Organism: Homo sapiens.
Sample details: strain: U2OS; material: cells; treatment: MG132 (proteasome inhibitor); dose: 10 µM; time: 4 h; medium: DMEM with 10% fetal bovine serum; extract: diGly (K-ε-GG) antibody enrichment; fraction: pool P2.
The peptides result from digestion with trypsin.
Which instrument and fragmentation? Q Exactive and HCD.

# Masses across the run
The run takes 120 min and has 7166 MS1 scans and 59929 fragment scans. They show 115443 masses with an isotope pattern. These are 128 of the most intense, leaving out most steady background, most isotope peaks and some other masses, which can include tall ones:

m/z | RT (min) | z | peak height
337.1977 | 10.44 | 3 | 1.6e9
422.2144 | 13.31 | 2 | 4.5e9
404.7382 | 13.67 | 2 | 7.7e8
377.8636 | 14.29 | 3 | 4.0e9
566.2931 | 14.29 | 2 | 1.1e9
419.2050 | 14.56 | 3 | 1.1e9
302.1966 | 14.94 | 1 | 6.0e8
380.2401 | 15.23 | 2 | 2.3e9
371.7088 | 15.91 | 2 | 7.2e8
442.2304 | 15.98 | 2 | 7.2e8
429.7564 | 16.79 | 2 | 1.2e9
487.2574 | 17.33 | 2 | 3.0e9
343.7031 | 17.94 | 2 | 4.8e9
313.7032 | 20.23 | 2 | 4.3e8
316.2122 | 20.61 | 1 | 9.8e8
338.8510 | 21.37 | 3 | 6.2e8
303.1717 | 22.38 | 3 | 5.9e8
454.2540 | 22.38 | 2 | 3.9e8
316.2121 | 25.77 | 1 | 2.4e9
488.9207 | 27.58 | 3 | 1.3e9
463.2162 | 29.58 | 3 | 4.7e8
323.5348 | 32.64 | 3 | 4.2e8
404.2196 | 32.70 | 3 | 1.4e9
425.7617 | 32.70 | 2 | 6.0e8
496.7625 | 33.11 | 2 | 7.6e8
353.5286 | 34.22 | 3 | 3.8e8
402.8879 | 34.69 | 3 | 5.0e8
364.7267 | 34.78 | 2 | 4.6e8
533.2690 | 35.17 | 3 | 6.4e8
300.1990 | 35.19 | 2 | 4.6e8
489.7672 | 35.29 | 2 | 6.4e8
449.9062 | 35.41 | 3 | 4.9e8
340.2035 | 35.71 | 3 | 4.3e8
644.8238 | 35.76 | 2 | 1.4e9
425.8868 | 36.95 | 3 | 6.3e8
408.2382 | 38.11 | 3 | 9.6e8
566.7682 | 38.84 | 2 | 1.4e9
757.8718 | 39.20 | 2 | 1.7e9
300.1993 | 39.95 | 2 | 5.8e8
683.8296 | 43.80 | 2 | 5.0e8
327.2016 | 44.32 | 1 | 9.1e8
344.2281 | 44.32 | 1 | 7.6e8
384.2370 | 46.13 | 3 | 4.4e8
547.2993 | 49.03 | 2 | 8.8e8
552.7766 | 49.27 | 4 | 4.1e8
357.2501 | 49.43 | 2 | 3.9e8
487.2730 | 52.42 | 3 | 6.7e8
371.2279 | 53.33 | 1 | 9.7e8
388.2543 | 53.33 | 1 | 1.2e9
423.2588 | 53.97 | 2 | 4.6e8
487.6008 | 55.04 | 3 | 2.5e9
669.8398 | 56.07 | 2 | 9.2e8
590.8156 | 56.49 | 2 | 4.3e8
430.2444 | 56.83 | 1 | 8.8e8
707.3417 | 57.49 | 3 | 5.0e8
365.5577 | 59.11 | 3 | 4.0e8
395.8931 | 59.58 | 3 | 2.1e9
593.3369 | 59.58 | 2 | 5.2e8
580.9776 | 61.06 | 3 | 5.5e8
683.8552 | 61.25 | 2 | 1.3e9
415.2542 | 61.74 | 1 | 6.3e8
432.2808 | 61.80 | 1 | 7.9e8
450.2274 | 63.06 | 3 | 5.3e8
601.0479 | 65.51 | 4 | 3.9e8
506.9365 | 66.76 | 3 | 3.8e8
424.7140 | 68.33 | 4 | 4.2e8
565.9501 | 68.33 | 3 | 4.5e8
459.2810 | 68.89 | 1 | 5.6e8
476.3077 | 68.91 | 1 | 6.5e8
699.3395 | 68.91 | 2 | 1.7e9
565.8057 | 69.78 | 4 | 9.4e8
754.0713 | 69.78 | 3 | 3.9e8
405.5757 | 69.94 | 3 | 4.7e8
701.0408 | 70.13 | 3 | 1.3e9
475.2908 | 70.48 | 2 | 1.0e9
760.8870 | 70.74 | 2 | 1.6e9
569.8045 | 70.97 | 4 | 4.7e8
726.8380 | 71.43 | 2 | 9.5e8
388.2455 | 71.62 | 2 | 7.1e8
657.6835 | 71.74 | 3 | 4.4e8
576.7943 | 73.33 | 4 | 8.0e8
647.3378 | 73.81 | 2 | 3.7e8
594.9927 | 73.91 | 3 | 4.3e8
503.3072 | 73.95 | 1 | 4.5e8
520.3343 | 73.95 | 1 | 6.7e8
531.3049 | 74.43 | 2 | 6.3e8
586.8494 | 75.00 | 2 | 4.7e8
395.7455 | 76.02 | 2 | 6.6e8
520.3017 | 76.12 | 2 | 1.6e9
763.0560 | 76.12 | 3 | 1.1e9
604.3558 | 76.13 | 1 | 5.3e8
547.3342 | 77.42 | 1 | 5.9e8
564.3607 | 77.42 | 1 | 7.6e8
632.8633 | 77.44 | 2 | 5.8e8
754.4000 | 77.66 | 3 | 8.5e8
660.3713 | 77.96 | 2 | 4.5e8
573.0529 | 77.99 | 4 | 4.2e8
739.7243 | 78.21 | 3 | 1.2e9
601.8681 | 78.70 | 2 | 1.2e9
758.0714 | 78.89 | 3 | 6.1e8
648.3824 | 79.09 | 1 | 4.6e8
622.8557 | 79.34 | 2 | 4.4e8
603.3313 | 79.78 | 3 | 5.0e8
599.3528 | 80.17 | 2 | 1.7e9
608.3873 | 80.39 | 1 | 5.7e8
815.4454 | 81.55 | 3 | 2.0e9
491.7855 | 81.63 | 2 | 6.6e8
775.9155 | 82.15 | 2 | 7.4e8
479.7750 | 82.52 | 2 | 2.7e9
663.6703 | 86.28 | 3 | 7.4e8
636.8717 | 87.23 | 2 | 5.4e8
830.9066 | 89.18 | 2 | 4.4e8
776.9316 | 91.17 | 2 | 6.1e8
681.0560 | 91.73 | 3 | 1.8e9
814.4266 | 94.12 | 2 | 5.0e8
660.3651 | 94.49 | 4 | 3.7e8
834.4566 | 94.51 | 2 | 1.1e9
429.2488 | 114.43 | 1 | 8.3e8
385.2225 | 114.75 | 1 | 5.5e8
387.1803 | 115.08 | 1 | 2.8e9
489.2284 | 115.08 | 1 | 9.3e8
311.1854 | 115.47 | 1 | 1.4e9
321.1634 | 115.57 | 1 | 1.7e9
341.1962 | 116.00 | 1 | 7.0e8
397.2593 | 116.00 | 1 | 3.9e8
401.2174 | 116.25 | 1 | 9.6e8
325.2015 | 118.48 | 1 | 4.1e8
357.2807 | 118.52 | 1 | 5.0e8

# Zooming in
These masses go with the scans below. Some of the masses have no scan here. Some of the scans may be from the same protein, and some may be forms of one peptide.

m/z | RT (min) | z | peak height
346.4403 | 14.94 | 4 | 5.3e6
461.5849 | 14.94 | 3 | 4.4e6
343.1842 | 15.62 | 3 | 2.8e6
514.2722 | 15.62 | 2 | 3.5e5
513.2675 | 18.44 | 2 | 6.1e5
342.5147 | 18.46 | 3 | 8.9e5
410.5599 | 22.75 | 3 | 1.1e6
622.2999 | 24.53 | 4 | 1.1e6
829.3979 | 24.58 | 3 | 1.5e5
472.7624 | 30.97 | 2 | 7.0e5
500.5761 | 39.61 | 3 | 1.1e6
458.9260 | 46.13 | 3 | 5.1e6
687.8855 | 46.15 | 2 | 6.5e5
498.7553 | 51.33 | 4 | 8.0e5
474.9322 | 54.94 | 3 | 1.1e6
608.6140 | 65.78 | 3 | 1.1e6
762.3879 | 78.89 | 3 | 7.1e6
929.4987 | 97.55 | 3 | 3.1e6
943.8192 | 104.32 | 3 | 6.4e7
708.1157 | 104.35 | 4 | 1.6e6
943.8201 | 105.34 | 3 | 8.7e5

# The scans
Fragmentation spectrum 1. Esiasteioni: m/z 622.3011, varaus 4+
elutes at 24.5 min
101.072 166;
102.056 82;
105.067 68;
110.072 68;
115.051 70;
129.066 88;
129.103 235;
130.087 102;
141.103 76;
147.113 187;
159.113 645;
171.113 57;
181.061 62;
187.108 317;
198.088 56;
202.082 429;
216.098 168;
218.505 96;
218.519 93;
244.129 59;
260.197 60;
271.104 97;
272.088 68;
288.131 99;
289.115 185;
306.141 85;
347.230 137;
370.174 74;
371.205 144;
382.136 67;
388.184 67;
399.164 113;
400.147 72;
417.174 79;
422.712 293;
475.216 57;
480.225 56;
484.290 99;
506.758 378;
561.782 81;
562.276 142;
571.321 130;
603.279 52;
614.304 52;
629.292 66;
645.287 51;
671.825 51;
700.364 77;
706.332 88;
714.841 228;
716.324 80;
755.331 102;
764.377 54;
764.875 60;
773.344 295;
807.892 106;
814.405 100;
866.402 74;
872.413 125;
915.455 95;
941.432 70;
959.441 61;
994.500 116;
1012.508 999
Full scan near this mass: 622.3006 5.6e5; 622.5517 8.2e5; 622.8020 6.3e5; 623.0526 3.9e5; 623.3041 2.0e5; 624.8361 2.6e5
Assigned peaks:
| m/z | ion |
|---|---|
| 147.113 | y1 |
| 260.197 | y2 |
| 347.230 | y3 |
| 484.290 | y4 |
| 571.321 | y5 |
| 700.364 | y6 |
| 814.405 | y7 |
| 915.455 | y8 |
| 1012.508 | y9 |
| 506.758 | y9²⁺ |
| 614.304 | y11²⁺ |
| 714.841 | y13²⁺ |
| 764.377 | y14²⁺ |
| 807.892 | y15²⁺ |
| 129.066 | b2 |
| 371.205 | b3 |
| 629.292 | b5 |
| 716.324 | b6 |
| 773.344 | b7 |
| 872.413 | b8 |
| 959.441 | b9 |
| 480.225 | b9²⁺ |
| 129.103 | y1-H2O |
| 130.087 | y1-NH3 |
| 994.500 | y9-H2O |
| 561.782 | y10-H2O²⁺ |
| 562.276 | y10-NH3²⁺ |
| 706.332 | y13-NH3²⁺ |
| 306.141 | b5-H2O²⁺ |
| 755.331 | b7-H2O |
| 941.432 | b9-H2O |
| 101.072 | a2 |
| 159.113 | internal-VS-CO |
| 187.108 | internal-VS |
| 198.088 | internal-SQ-H2O |
| 202.082 | internal-SN |
| 216.098 | internal-SQ |
| 244.129 | internal-SGV |
| 271.104 | internal-SNS-H2O |
| 289.115 | internal-SNS |
| 388.184 | internal-SVSN |
| 417.174 | internal-SNSQ |
| 102.056 | imm E |
| 110.072 | imm H |
| 764.875 | y14²⁺ isotope |
Top hit: AGK(gg)EESGVSVSNSQPTNESHSIK, confident

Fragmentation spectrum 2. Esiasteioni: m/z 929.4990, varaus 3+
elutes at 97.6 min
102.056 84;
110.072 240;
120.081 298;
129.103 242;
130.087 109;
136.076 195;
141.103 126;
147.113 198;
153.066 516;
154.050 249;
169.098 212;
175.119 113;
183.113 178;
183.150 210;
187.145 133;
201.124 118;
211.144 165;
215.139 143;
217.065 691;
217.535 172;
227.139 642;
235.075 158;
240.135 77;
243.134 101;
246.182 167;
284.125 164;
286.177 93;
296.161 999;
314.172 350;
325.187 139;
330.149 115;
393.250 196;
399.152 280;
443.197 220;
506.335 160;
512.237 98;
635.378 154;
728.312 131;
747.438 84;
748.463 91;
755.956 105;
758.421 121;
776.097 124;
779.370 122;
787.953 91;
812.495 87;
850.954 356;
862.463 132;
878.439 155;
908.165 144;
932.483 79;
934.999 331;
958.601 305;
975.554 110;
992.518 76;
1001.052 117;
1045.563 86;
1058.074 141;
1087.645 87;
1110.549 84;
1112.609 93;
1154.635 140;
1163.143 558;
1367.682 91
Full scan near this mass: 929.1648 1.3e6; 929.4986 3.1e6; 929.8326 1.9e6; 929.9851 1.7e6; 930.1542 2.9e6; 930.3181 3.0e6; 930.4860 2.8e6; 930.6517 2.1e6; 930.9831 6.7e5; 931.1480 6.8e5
Assigned peaks:
| m/z | ion |
|---|---|
| 147.113 | y1 |
| 246.182 | y2 |
| 393.250 | y3 |
| 506.335 | y4 |
| 635.378 | y5 |
| 748.463 | y6 |
| 958.601 | y8 |
| 1087.645 | y9 |
| 1001.052 | y17²⁺ |
| 129.103 | y1-H2O |
| 130.087 | y1-NH3 |
| 325.187 | internal-PLN |
| 102.056 | imm E |
| 120.081 | imm F |
Top hit: (ac)-MALSMPLNGLKEEDKEPLIELFVK, fairly confident
Looks chimeric with: GSITSVQAIYVPADDLTDPAPATTFAHLDATTVLSR, 4+, precursor 929.48. Ions: y1 175.119, y7 747.438, y8 862.463, y9 975.554, y10 1112.609

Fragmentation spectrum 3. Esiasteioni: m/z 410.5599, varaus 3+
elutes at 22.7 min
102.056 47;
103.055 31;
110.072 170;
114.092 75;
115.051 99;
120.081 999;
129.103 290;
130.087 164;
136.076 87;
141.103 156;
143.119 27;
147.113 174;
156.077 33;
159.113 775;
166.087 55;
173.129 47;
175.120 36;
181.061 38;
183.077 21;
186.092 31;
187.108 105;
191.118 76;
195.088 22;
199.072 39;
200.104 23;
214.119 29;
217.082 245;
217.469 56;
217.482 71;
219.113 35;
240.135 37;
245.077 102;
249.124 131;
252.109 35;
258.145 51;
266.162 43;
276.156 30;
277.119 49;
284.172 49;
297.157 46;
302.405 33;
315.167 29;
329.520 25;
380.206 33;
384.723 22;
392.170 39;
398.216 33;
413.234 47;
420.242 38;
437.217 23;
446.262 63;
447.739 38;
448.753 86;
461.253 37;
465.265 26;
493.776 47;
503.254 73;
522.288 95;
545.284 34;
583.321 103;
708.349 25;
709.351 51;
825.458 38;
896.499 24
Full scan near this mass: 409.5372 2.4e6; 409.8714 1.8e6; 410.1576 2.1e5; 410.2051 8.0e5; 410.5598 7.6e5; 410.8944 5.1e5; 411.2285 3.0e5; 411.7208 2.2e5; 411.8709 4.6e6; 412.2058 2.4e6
Assigned peaks:
| m/z | ion |
|---|---|
| 147.113 | y1 |
| 276.156 | y2 |
| 446.262 | y4 |
| 583.321 | y5 |
| 825.458 | y6 |
| 413.234 | y6²⁺ |
| 896.499 | y7 |
| 448.753 | y7²⁺ |
| 522.288 | y8²⁺ |
| 187.108 | b2 |
| 129.103 | y1-H2O |
| 130.087 | y1-NH3 |
| 258.145 | y2-H2O |
| 159.113 | a2 |
| 191.118 | internal-FA-CO |
| 195.088 | internal-HG |
| 219.113 | internal-FA |
| 380.206 | internal-K(gg)H |
| 437.217 | internal-HGLE |
| 461.253 | internal-FAK(gg) |
| 102.056 | imm E |
| 110.072 | imm H |
| 120.081 | imm F |
Top hit: SVFAK(gg)HGLEK, confident

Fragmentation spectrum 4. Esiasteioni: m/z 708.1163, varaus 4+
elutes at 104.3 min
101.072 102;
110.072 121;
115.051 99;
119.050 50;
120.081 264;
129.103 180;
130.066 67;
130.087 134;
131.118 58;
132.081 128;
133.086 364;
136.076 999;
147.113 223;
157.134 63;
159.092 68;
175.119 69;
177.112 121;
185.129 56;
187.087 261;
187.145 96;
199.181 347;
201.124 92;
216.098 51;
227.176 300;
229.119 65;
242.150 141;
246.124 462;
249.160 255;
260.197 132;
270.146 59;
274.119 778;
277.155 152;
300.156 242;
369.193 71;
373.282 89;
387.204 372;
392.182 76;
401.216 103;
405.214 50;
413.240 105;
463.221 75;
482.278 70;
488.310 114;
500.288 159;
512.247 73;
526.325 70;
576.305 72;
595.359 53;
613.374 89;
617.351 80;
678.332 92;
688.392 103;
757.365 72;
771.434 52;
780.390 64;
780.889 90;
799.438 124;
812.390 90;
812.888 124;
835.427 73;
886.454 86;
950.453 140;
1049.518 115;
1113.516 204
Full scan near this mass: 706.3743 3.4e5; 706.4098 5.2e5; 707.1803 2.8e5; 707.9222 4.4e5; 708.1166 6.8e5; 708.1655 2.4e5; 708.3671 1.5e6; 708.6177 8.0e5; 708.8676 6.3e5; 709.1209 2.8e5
Assigned peaks:
| m/z | ion |
|---|---|
| 147.113 | y1 |
| 260.197 | y2 |
| 373.282 | y3 |
| 187.145 | y3²⁺ |
| 488.310 | y4 |
| 617.351 | y5 |
| 688.392 | y6 |
| 835.427 | y7 |
| 950.453 | y8 |
| 1113.516 | y9 |
| 678.332 | y10²⁺ |
| 757.365 | y12²⁺ |
| 274.119 | b2 |
| 387.204 | b3 |
| 500.288 | b4 |
| 613.374 | b5 |
| 799.438 | b7 |
| 129.103 | y1-H2O |
| 130.087 | y1-NH3 |
| 886.454 | y8-CH4SO |
| 1049.518 | y9-CH4SO |
| 812.390 | y13-H2O²⁺ |
| 812.888 | y13-NH3²⁺ |
| 369.193 | b3-H2O |
| 482.278 | b4-H2O |
| 595.359 | b5-H2O |
| 246.124 | a2 |
| 157.134 | internal-LA-CO |
| 185.129 | internal-LA |
| 199.181 | internal-LL-CO |
| 201.124 | internal-DI-CO |
| 216.098 | internal-QS |
| 227.176 | internal-LL |
| 229.119 | internal-DI |
| 242.150 | internal-IQ |
| 249.160 | internal-IY-CO |
| 277.155 | internal-IY |
| 300.156 | internal-LAD |
| 392.182 | internal-DIY |
| 401.216 | internal-SAK(gg) |
| 405.214 | internal-YIQ |
| 413.240 | internal-LLAD |
| 463.221 | internal-ADIY |
| 101.072 | imm Q |
| 136.076 | imm Y |
| 159.092 | imm W |
Top hit: SWLLLADIYIQSAK(gg)YDM(ox)AEDLLK, confident

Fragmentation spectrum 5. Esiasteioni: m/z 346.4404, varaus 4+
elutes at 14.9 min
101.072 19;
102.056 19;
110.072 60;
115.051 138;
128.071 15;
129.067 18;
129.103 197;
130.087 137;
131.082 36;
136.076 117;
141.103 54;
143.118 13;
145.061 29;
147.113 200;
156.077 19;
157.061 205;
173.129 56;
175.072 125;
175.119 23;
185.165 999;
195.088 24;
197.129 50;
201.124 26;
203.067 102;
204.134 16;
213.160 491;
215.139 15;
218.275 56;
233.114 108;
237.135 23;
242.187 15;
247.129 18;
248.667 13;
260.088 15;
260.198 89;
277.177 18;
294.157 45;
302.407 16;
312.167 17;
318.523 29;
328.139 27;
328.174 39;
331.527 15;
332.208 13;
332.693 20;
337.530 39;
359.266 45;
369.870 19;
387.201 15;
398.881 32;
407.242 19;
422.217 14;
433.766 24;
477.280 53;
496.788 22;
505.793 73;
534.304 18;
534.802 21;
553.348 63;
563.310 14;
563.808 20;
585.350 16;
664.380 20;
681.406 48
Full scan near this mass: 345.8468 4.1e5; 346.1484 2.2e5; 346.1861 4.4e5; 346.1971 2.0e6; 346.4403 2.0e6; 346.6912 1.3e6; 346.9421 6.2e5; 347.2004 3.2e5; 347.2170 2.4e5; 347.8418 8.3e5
Assigned peaks:
| m/z | ion |
|---|---|
| 147.113 | y1 |
| 260.198 | y2 |
| 359.266 | y3 |
| 248.667 | y4²⁺ |
| 553.348 | y5 |
| 277.177 | y5²⁺ |
| 681.406 | y6 |
| 505.793 | y8²⁺ |
| 337.530 | y8³⁺ |
| 534.304 | y9²⁺ |
| 201.124 | b2 |
| 129.103 | y1-H2O |
| 130.087 | y1-NH3 |
| 242.187 | y2-H2O |
| 664.380 | y6-NH3 |
| 332.693 | y6-NH3²⁺ |
| 496.788 | y8-H2O²⁺ |
| 173.129 | a2 |
| 260.088 | internal-SDG |
| 294.157 | internal-GHV |
| 387.201 | internal-GSK(gg) |
| 407.242 | internal-GHVL |
| 422.217 | internal-QGHV |
| 101.072 | imm Q |
| 110.072 | imm H |
| 534.802 | y9²⁺ isotope |
Top hit: ISDGSK(gg)QGHVLK, confident

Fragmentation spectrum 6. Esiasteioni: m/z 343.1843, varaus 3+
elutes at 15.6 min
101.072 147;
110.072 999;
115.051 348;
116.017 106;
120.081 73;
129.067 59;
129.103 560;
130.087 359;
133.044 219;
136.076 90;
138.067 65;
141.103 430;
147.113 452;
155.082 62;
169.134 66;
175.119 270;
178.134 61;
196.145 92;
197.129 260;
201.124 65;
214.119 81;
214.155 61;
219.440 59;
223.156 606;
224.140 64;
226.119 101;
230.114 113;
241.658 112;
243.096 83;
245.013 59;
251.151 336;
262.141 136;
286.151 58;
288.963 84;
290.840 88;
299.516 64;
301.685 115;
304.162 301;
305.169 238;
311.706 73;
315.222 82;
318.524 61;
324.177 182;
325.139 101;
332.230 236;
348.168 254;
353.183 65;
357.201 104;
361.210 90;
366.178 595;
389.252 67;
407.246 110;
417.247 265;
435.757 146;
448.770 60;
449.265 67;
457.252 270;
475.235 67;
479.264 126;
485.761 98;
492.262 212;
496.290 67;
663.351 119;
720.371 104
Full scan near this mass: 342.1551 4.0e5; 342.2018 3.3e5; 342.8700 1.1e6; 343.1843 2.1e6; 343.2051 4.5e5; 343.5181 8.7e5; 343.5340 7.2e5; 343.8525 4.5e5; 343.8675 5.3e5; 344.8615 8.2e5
Assigned peaks:
| m/z | ion |
|---|---|
| 147.113 | y1 |
| 389.252 | y2 |
| 251.151 | b2 |
| 366.178 | b3 |
| 479.264 | b4 |
| 129.103 | y1-H2O |
| 130.087 | y1-NH3 |
| 348.168 | b3-H2O |
| 223.156 | a2 |
| 110.072 | imm H |
| 133.044 | imm C(cam) |
Top hit: HIDLC(cam)K(gg)K, confident

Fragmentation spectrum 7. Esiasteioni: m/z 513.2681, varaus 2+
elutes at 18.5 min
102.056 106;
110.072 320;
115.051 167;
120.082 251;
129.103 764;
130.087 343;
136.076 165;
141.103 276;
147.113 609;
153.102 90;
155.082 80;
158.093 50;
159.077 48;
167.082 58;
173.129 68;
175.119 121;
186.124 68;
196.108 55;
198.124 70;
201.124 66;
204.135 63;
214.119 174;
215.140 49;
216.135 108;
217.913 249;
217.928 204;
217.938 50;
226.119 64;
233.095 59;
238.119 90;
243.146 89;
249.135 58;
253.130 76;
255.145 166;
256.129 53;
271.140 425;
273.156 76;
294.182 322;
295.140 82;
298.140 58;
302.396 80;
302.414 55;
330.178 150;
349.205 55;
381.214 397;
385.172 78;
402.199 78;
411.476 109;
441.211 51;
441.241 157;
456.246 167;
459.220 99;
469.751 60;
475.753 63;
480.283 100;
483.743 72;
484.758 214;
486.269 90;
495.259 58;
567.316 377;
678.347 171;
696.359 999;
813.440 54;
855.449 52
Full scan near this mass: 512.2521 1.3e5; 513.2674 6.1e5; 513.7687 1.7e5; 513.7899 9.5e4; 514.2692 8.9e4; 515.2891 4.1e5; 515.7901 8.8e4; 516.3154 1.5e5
Assigned peaks:
| m/z | ion |
|---|---|
| 147.113 | y1 |
| 294.182 | y2 |
| 381.214 | y3 |
| 480.283 | y4 |
| 567.316 | y5 |
| 696.359 | y6 |
| 469.751 | y7²⁺ |
| 330.178 | b2 |
| 459.220 | b3 |
| 129.103 | y1-H2O |
| 130.087 | y1-NH3 |
| 678.347 | y6-H2O |
| 441.211 | b3-H2O |
| 102.056 | imm E |
| 120.082 | imm F |
Top hit: SK(gg)ESVSFK, confident

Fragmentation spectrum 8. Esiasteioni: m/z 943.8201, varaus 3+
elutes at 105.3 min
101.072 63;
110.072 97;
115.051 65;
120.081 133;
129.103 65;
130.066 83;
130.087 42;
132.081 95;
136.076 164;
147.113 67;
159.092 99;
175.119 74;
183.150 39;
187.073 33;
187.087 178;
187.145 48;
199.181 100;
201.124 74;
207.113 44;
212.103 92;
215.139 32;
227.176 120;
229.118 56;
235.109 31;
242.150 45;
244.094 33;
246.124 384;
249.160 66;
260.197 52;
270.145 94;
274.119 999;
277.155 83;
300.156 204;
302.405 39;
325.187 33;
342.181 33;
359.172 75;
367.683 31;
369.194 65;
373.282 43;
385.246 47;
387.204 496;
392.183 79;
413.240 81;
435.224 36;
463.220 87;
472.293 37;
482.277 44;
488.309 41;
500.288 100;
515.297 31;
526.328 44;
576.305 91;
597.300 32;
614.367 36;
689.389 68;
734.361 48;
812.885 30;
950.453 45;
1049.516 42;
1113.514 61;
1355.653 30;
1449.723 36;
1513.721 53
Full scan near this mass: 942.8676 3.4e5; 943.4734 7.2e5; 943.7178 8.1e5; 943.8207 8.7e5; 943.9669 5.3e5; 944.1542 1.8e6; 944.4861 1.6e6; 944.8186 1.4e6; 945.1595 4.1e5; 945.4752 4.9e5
Same neutral mass as scan 4, at another charge. Recurring here: that scan's b4, y1, y2, y3, y3²⁺, y4, y8 and y9.
Assigned peaks:
| m/z | ion |
|---|---|
| 147.113 | y1 |
| 260.197 | y2 |
| 373.282 | y3 |
| 187.145 | y3²⁺ |
| 488.309 | y4 |
| 950.453 | y8 |
| 1113.514 | y9 |
| 1355.653 | y10 |
| 1513.721 | y12 |
| 274.119 | b2 |
| 387.204 | b3 |
| 500.288 | b4 |
| 129.103 | y1-H2O |
| 130.087 | y1-NH3 |
| 1049.516 | y9-CH4SO |
| 1449.723 | y12-CH4SO |
| 812.885 | y13-NH3²⁺ |
| 369.194 | b3-H2O |
| 482.277 | b4-H2O |
| 246.124 | a2 |
| 472.293 | a4 |
| 187.073 | internal-AD |
| 199.181 | internal-LL-CO |
| 201.124 | internal-DI-CO |
| 227.176 | internal-LL |
| 229.118 | internal-DI |
| 242.150 | internal-IQ |
| 249.160 | internal-IY-CO |
| 277.155 | internal-IY |
| 300.156 | internal-LAD |
| 392.183 | internal-DIY |
| 413.240 | internal-LLAD |
| 463.220 | internal-ADIY |
| 101.072 | imm Q |
| 136.076 | imm Y |
| 159.092 | imm W |
Top hit: SWLLLADIYIQSAK(gg)YDM(ox)AEDLLK, confident

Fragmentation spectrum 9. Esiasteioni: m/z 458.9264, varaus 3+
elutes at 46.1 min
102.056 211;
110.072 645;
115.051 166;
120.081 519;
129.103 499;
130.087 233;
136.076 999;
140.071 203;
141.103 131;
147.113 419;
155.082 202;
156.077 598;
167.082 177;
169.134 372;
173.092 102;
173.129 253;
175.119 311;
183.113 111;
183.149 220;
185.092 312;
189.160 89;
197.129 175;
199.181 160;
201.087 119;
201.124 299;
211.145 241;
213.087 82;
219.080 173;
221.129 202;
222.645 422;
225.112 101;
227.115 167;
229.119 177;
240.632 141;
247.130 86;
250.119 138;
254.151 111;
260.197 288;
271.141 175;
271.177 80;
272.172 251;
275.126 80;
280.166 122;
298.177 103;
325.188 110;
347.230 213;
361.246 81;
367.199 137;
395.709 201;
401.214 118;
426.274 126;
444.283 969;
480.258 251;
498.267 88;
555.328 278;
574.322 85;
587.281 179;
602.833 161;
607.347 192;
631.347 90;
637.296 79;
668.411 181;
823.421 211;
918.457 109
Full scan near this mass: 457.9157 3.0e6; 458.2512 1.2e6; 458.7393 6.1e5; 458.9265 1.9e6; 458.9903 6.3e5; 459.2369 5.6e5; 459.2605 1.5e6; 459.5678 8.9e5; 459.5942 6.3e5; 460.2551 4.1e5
Assigned peaks:
| m/z | ion |
|---|---|
| 147.113 | y1 |
| 260.197 | y2 |
| 347.230 | y3 |
| 444.283 | y4 |
| 222.645 | y4²⁺ |
| 607.347 | y5 |
| 823.421 | y7 |
| 631.347 | y10²⁺ |
| 211.145 | b2 |
| 129.103 | y1-H2O |
| 130.087 | y1-NH3 |
| 426.274 | y4-H2O |
| 183.149 | a2 |
| 280.166 | internal-PSI-H2O |
| 298.177 | internal-PSI |
| 102.056 | imm E |
| 136.076 | imm Y |
Top hit: LPVK(gg)SEYPSIK, confident

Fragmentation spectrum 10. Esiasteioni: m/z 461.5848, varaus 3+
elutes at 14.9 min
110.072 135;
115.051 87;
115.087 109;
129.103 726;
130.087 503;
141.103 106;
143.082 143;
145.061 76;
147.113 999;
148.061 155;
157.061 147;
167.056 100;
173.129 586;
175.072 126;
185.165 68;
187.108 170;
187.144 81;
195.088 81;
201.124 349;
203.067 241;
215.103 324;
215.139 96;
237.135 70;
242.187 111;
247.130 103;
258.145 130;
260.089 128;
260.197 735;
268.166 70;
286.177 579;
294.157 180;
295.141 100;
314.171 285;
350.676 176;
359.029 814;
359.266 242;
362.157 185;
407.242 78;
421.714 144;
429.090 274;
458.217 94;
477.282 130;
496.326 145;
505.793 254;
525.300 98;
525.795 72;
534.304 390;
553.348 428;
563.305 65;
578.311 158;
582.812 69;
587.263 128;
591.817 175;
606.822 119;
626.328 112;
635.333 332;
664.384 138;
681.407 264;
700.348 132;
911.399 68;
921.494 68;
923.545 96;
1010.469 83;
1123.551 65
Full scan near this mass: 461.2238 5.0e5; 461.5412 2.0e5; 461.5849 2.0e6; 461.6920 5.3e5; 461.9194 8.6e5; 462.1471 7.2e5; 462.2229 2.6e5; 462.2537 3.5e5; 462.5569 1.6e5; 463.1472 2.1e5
The same neutral mass as scan 5, at another charge and at about the same time. Shared peaks include scan 5's b2, y1, y2, y3, y5, y6, y8²⁺ and y9²⁺.
Assigned peaks:
| m/z | ion |
|---|---|
| 147.113 | y1 |
| 260.197 | y2 |
| 359.266 | y3 |
| 496.326 | y4 |
| 553.348 | y5 |
| 681.407 | y6 |
| 923.545 | y7 |
| 505.793 | y8²⁺ |
| 534.304 | y9²⁺ |
| 591.817 | y10²⁺ |
| 635.333 | y11²⁺ |
| 201.124 | b2 |
| 1123.551 | b10 |
| 129.103 | y1-H2O |
| 130.087 | y1-NH3 |
| 242.187 | y2-H2O |
| 664.384 | y6-NH3 |
| 525.300 | y9-H2O²⁺ |
| 525.795 | y9-NH3²⁺ |
| 582.812 | y10-H2O²⁺ |
| 626.328 | y11-H2O²⁺ |
| 173.129 | a2 |
| 145.061 | internal-GS |
| 175.072 | internal-SD-CO |
| 195.088 | internal-GH |
| 203.067 | internal-SD |
| 237.135 | internal-HV |
| 260.089 | internal-SDG |
| 294.157 | internal-GHV |
| 407.242 | internal-GHVL |
| 110.072 | imm H |
Top hit: ISDGSK(gg)QGHVLK, confident

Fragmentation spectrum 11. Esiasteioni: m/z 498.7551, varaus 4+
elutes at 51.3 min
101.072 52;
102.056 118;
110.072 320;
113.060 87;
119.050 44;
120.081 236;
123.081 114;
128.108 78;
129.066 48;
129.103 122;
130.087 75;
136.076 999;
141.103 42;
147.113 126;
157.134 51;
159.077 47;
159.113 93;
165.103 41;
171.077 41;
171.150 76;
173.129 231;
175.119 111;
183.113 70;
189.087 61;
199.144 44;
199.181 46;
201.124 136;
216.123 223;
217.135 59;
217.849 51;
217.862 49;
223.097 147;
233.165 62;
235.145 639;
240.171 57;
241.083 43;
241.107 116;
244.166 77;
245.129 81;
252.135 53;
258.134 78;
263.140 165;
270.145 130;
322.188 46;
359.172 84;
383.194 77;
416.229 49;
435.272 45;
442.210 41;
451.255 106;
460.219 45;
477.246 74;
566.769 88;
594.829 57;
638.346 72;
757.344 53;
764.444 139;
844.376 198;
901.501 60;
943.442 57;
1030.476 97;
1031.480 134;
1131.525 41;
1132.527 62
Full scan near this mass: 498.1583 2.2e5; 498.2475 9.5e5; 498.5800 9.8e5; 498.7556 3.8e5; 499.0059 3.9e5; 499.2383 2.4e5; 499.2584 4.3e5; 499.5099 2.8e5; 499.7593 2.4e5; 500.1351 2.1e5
Assigned peaks:
| m/z | ion |
|---|---|
| 175.119 | y1 |
| 322.188 | y2 |
| 435.272 | y3 |
| 764.444 | y5 |
| 901.501 | y6 |
| 451.255 | y6²⁺ |
| 594.829 | y9²⁺ |
| 638.346 | y10²⁺ |
| 245.129 | b2 |
| 359.172 | b3 |
| 460.219 | b4 |
| 442.210 | b4-H2O |
| 217.135 | a2 |
| 101.072 | imm Q |
| 102.056 | imm E |
| 110.072 | imm H |
| 120.081 | imm F |
Top hit: PFNTQESSSLHSK(gg)LFR, confident

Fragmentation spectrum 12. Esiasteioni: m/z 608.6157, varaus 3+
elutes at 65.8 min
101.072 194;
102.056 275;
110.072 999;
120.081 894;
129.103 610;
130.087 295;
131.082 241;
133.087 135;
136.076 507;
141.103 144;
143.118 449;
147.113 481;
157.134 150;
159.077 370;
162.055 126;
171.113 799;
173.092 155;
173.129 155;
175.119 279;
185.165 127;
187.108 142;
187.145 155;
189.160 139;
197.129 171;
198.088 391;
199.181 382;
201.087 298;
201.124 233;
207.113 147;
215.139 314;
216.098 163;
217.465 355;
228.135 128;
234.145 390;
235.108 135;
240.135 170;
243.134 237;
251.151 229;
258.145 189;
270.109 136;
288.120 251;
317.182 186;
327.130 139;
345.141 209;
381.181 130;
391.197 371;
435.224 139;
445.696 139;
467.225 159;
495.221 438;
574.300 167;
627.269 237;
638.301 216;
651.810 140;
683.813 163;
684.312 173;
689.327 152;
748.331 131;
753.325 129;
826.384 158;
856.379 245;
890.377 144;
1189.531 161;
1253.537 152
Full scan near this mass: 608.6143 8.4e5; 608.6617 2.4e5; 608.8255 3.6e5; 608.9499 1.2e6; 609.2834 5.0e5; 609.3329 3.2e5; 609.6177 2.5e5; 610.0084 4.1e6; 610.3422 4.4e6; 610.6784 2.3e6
Assigned peaks:
| m/z | ion |
|---|---|
| 147.113 | y1 |
| 234.145 | y2 |
| 381.181 | y3 |
| 638.301 | y5 |
| 753.325 | y6 |
| 890.377 | y7 |
| 445.696 | y7²⁺ |
| 1253.537 | y10 |
| 627.269 | y10²⁺ |
| 683.813 | y11²⁺ |
| 748.331 | y12²⁺ |
| 171.113 | b2 |
| 258.145 | b3 |
| 129.103 | y1-H2O |
| 130.087 | y1-NH3 |
| 317.182 | y3-CH4SO |
| 574.300 | y5-CH4SO |
| 689.327 | y6-CH4SO |
| 826.384 | y7-CH4SO |
| 1189.531 | y10-CH4SO |
| 651.810 | y11-CH4SO²⁺ |
| 240.135 | b3-H2O |
| 143.118 | a2 |
| 198.088 | internal-GSA-H2O |
| 216.098 | internal-GSA |
| 270.109 | internal-SAE-H2O |
| 288.120 | internal-SAE |
| 345.141 | internal-GSAE |
| 102.056 | imm E |
| 110.072 | imm H |
| 120.081 | imm F |
| 684.312 | y11²⁺ isotope |
Top hit: IGSAELSFEHDAWM(ox)SK, confident

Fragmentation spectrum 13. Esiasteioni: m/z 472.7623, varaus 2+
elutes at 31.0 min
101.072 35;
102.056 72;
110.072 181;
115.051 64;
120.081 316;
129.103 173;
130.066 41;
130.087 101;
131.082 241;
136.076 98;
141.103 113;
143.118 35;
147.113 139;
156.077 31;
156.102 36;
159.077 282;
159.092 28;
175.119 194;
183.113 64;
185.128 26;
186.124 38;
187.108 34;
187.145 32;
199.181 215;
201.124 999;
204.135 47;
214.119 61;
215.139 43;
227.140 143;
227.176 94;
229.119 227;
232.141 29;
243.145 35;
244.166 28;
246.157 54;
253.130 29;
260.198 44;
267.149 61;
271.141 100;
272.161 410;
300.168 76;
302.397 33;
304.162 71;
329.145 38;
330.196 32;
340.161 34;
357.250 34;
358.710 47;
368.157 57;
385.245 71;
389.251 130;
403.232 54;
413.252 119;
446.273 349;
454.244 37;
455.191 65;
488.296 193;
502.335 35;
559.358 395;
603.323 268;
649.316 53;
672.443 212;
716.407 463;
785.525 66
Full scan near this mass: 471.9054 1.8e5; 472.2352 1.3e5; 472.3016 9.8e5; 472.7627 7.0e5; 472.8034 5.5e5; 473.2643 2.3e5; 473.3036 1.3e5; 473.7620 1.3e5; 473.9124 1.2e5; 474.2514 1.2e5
Assigned peaks:
| m/z | ion |
|---|---|
| 175.119 | y1 |
| 246.157 | y2 |
| 488.296 | y3 |
| 603.323 | y4 |
| 716.407 | y5 |
| 358.710 | y5²⁺ |
| 229.119 | b2 |
| 201.124 | a2 |
Top hit: DILDK(gg)AR, leaning; else DLLDK(gg)AR, doubtful

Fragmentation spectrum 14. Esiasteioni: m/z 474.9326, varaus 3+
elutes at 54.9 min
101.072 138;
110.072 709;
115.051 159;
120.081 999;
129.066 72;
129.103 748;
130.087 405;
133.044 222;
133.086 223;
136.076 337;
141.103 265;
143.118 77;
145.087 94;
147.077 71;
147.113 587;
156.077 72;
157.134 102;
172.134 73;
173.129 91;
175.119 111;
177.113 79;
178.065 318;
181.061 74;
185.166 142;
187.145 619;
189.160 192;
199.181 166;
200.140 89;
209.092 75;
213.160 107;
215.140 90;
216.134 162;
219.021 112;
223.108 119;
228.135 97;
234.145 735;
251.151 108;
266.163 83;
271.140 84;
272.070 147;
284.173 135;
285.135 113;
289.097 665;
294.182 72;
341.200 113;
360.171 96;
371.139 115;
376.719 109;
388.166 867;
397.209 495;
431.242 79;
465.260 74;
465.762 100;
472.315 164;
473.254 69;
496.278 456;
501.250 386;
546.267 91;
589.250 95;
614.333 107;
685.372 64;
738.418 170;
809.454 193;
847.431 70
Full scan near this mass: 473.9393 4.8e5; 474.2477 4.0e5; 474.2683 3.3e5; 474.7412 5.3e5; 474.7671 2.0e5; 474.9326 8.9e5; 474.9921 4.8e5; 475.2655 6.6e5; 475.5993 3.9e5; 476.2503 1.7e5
Assigned peaks:
| m/z | ion |
|---|---|
| 147.113 | y1 |
| 234.145 | y2 |
| 397.209 | y3 |
| 496.278 | y4 |
| 738.418 | y5 |
| 809.454 | y6 |
| 289.097 | b2 |
| 388.166 | b3 |
| 501.250 | b4 |
| 614.333 | b5 |
| 685.372 | b6 |
| 129.103 | y1-H2O |
| 130.087 | y1-NH3 |
| 216.134 | y2-H2O |
| 272.070 | b2-NH3 |
| 371.139 | b3-NH3 |
| 133.044 | a1 |
| 360.171 | a3 |
| 473.254 | a4 |
| 185.166 | internal-VL-CO |
| 200.140 | internal-QV-CO |
| 213.160 | internal-VL |
| 228.135 | internal-QV |
| 101.072 | imm Q |
| 136.076 | imm Y |
Top hit: C(cam)QVLLAK(gg)VYSK, confident

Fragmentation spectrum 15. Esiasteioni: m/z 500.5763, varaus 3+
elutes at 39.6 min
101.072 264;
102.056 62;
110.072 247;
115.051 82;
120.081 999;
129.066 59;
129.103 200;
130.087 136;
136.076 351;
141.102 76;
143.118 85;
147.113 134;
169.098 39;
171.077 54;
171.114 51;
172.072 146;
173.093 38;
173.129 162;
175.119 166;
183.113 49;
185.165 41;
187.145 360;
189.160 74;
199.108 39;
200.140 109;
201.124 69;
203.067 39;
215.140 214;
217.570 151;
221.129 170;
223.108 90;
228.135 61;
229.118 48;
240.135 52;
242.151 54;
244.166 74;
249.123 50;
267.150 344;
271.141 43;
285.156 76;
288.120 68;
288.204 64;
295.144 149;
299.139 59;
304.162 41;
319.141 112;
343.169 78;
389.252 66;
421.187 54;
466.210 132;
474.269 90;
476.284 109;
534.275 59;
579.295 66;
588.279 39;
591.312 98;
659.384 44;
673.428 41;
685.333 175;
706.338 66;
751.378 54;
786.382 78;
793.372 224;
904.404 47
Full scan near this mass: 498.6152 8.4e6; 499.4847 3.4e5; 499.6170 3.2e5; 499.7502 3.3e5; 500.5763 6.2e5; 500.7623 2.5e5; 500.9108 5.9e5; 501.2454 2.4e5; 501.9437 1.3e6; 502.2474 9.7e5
Assigned peaks:
| m/z | ion |
|---|---|
| 147.113 | y1 |
| 389.252 | y2 |
| 476.284 | y3 |
| 591.312 | y4 |
| 706.338 | y5 |
| 793.372 | y6 |
| 295.144 | b2 |
| 466.210 | b4 |
| 579.295 | b5 |
| 129.103 | y1-H2O |
| 130.087 | y1-NH3 |
| 904.404 | y7-NH3 |
| 267.150 | a2 |
| 285.156 | internal-GNL |
| 319.141 | internal-FGN |
| 101.072 | imm Q |
| 120.081 | imm F |
Top hit: FFGNLQSDDSK(gg)K, confident

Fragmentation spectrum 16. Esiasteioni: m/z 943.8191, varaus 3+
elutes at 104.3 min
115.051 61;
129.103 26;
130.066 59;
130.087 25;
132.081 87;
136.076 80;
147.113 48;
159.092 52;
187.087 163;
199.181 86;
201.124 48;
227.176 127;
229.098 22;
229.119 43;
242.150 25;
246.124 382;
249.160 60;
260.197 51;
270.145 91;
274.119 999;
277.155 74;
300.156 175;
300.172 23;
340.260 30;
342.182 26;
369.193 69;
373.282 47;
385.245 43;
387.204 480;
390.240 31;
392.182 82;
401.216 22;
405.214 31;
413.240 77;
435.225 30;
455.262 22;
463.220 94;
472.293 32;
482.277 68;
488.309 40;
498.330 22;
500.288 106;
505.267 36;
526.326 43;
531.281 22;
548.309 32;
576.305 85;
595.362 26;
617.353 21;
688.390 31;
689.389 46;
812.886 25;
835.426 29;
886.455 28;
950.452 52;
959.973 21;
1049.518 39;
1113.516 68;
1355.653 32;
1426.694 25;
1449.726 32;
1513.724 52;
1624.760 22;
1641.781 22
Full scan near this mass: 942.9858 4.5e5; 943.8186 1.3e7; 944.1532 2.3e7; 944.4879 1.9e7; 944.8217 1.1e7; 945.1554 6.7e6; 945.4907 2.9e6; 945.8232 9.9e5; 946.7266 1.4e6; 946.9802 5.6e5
The same neutral mass as scan 4, in a different charge state and at about the same time. Recurring here: that scan's y2, y3, y4, y5, y6, y7, y8 and y9.
Assigned peaks:
| m/z | ion |
|---|---|
| 147.113 | y1 |
| 260.197 | y2 |
| 373.282 | y3 |
| 488.309 | y4 |
| 617.353 | y5 |
| 688.390 | y6 |
| 835.426 | y7 |
| 950.452 | y8 |
| 1113.516 | y9 |
| 1355.653 | y10 |
| 1426.694 | y11 |
| 1513.724 | y12 |
| 1641.781 | y13 |
| 274.119 | b2 |
| 387.204 | b3 |
| 500.288 | b4 |
| 129.103 | y1-H2O |
| 130.087 | y1-NH3 |
| 300.172 | y5-H2O²⁺ |
| 886.455 | y8-CH4SO |
| 1049.518 | y9-CH4SO |
| 1449.726 | y12-CH4SO |
| 1624.760 | y13-NH3 |
| 812.886 | y13-NH3²⁺ |
| 369.193 | b3-H2O |
| 482.277 | b4-H2O |
| 595.362 | b5-H2O |
| 246.124 | a2 |
| 472.293 | a4 |
| 199.181 | internal-LL-CO |
| 201.124 | internal-DI-CO |
| 227.176 | internal-LL |
| 229.119 | internal-DI |
| 242.150 | internal-IQ |
| 249.160 | internal-IY-CO |
| 277.155 | internal-IY |
| 300.156 | internal-LAD |
| 340.260 | internal-LLL |
| 390.240 | internal-IYI |
| 392.182 | internal-DIY |
| 401.216 | internal-SAK(gg) |
| 405.214 | internal-YIQ |
| 413.240 | internal-LLAD |
| 463.220 | internal-ADIY |
| 505.267 | internal-DIYI |
| 136.076 | imm Y |
| 159.092 | imm W |
Top hit: SWLLLADIYIQSAK(gg)YDM(ox)AEDLLK, confident

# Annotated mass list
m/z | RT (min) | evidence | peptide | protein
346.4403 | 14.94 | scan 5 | ISDGSK(gg)QGHVLK | TTC21B
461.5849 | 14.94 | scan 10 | ISDGSK(gg)QGHVLK | TTC21B
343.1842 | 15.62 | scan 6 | HIDLC(cam)K(gg)K | TRAPPC11
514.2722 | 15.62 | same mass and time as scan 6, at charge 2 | HIDLC(cam)K(gg)K | TRAPPC11
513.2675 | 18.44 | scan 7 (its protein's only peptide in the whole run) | SK(gg)ESVSFK | ZNF74 (rests on one peptide)
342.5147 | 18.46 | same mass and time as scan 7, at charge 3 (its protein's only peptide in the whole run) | SK(gg)ESVSFK | ZNF74 (rests on one peptide)
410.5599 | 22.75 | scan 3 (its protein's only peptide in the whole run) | SVFAK(gg)HGLEK | GRPEL2 (rests on one peptide)
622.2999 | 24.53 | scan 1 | AGK(gg)EESGVSVSNSQPTNESHSIK | SLC29A1
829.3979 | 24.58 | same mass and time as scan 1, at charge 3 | AGK(gg)EESGVSVSNSQPTNESHSIK | SLC29A1
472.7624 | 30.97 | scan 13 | DILDK(gg)AR (uncertain) | TTC21B (or a close relative), if the peptide is right
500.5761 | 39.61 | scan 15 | FFGNLQSDDSK(gg)K | ATOSA
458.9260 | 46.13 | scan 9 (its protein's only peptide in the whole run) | LPVK(gg)SEYPSIK | NPC2 (rests on one peptide)
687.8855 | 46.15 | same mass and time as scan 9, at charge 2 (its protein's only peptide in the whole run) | LPVK(gg)SEYPSIK | NPC2 (rests on one peptide)
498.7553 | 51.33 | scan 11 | PFNTQESSSLHSK(gg)LFR | ATOSA
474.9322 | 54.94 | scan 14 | C(cam)QVLLAK(gg)VYSK | TTC21B
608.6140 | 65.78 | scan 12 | IGSAELSFEHDAWM(ox)SK | TRAPPC11
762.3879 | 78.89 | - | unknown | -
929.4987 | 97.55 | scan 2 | (ac)-MALSMPLNGLKEEDKEPLIELFVK | CLIC4
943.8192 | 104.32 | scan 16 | SWLLLADIYIQSAK(gg)YDM(ox)AEDLLK | TTC21B
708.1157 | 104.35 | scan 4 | SWLLLADIYIQSAK(gg)YDM(ox)AEDLLK | TTC21B
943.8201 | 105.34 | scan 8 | SWLLLADIYIQSAK(gg)YDM(ox)AEDLLK | TTC21B

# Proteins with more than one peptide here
- Scans 4, 5, 8, 10, 14 and 16: 3 peptides of Tetratricopeptide repeat protein 21B (TTC21B, Q7Z4L5). These scans cover residues 137-148, 833-843 and 1199-1221 of its 1316 residues. Scan 13 may belong here too.
- Scans 6 and 12: 2 peptides of Trafficking protein particle complex subunit 11 (TRAPPC11, Q7Z392). These scans cover residues 298-304 and 306-321 of its 1133 residues.
- Scans 11 and 15: 2 peptides of Atos homolog protein A (ATOSA, Q32MH5). These scans cover residues 395-410 and 669-680 of its 1076 residues.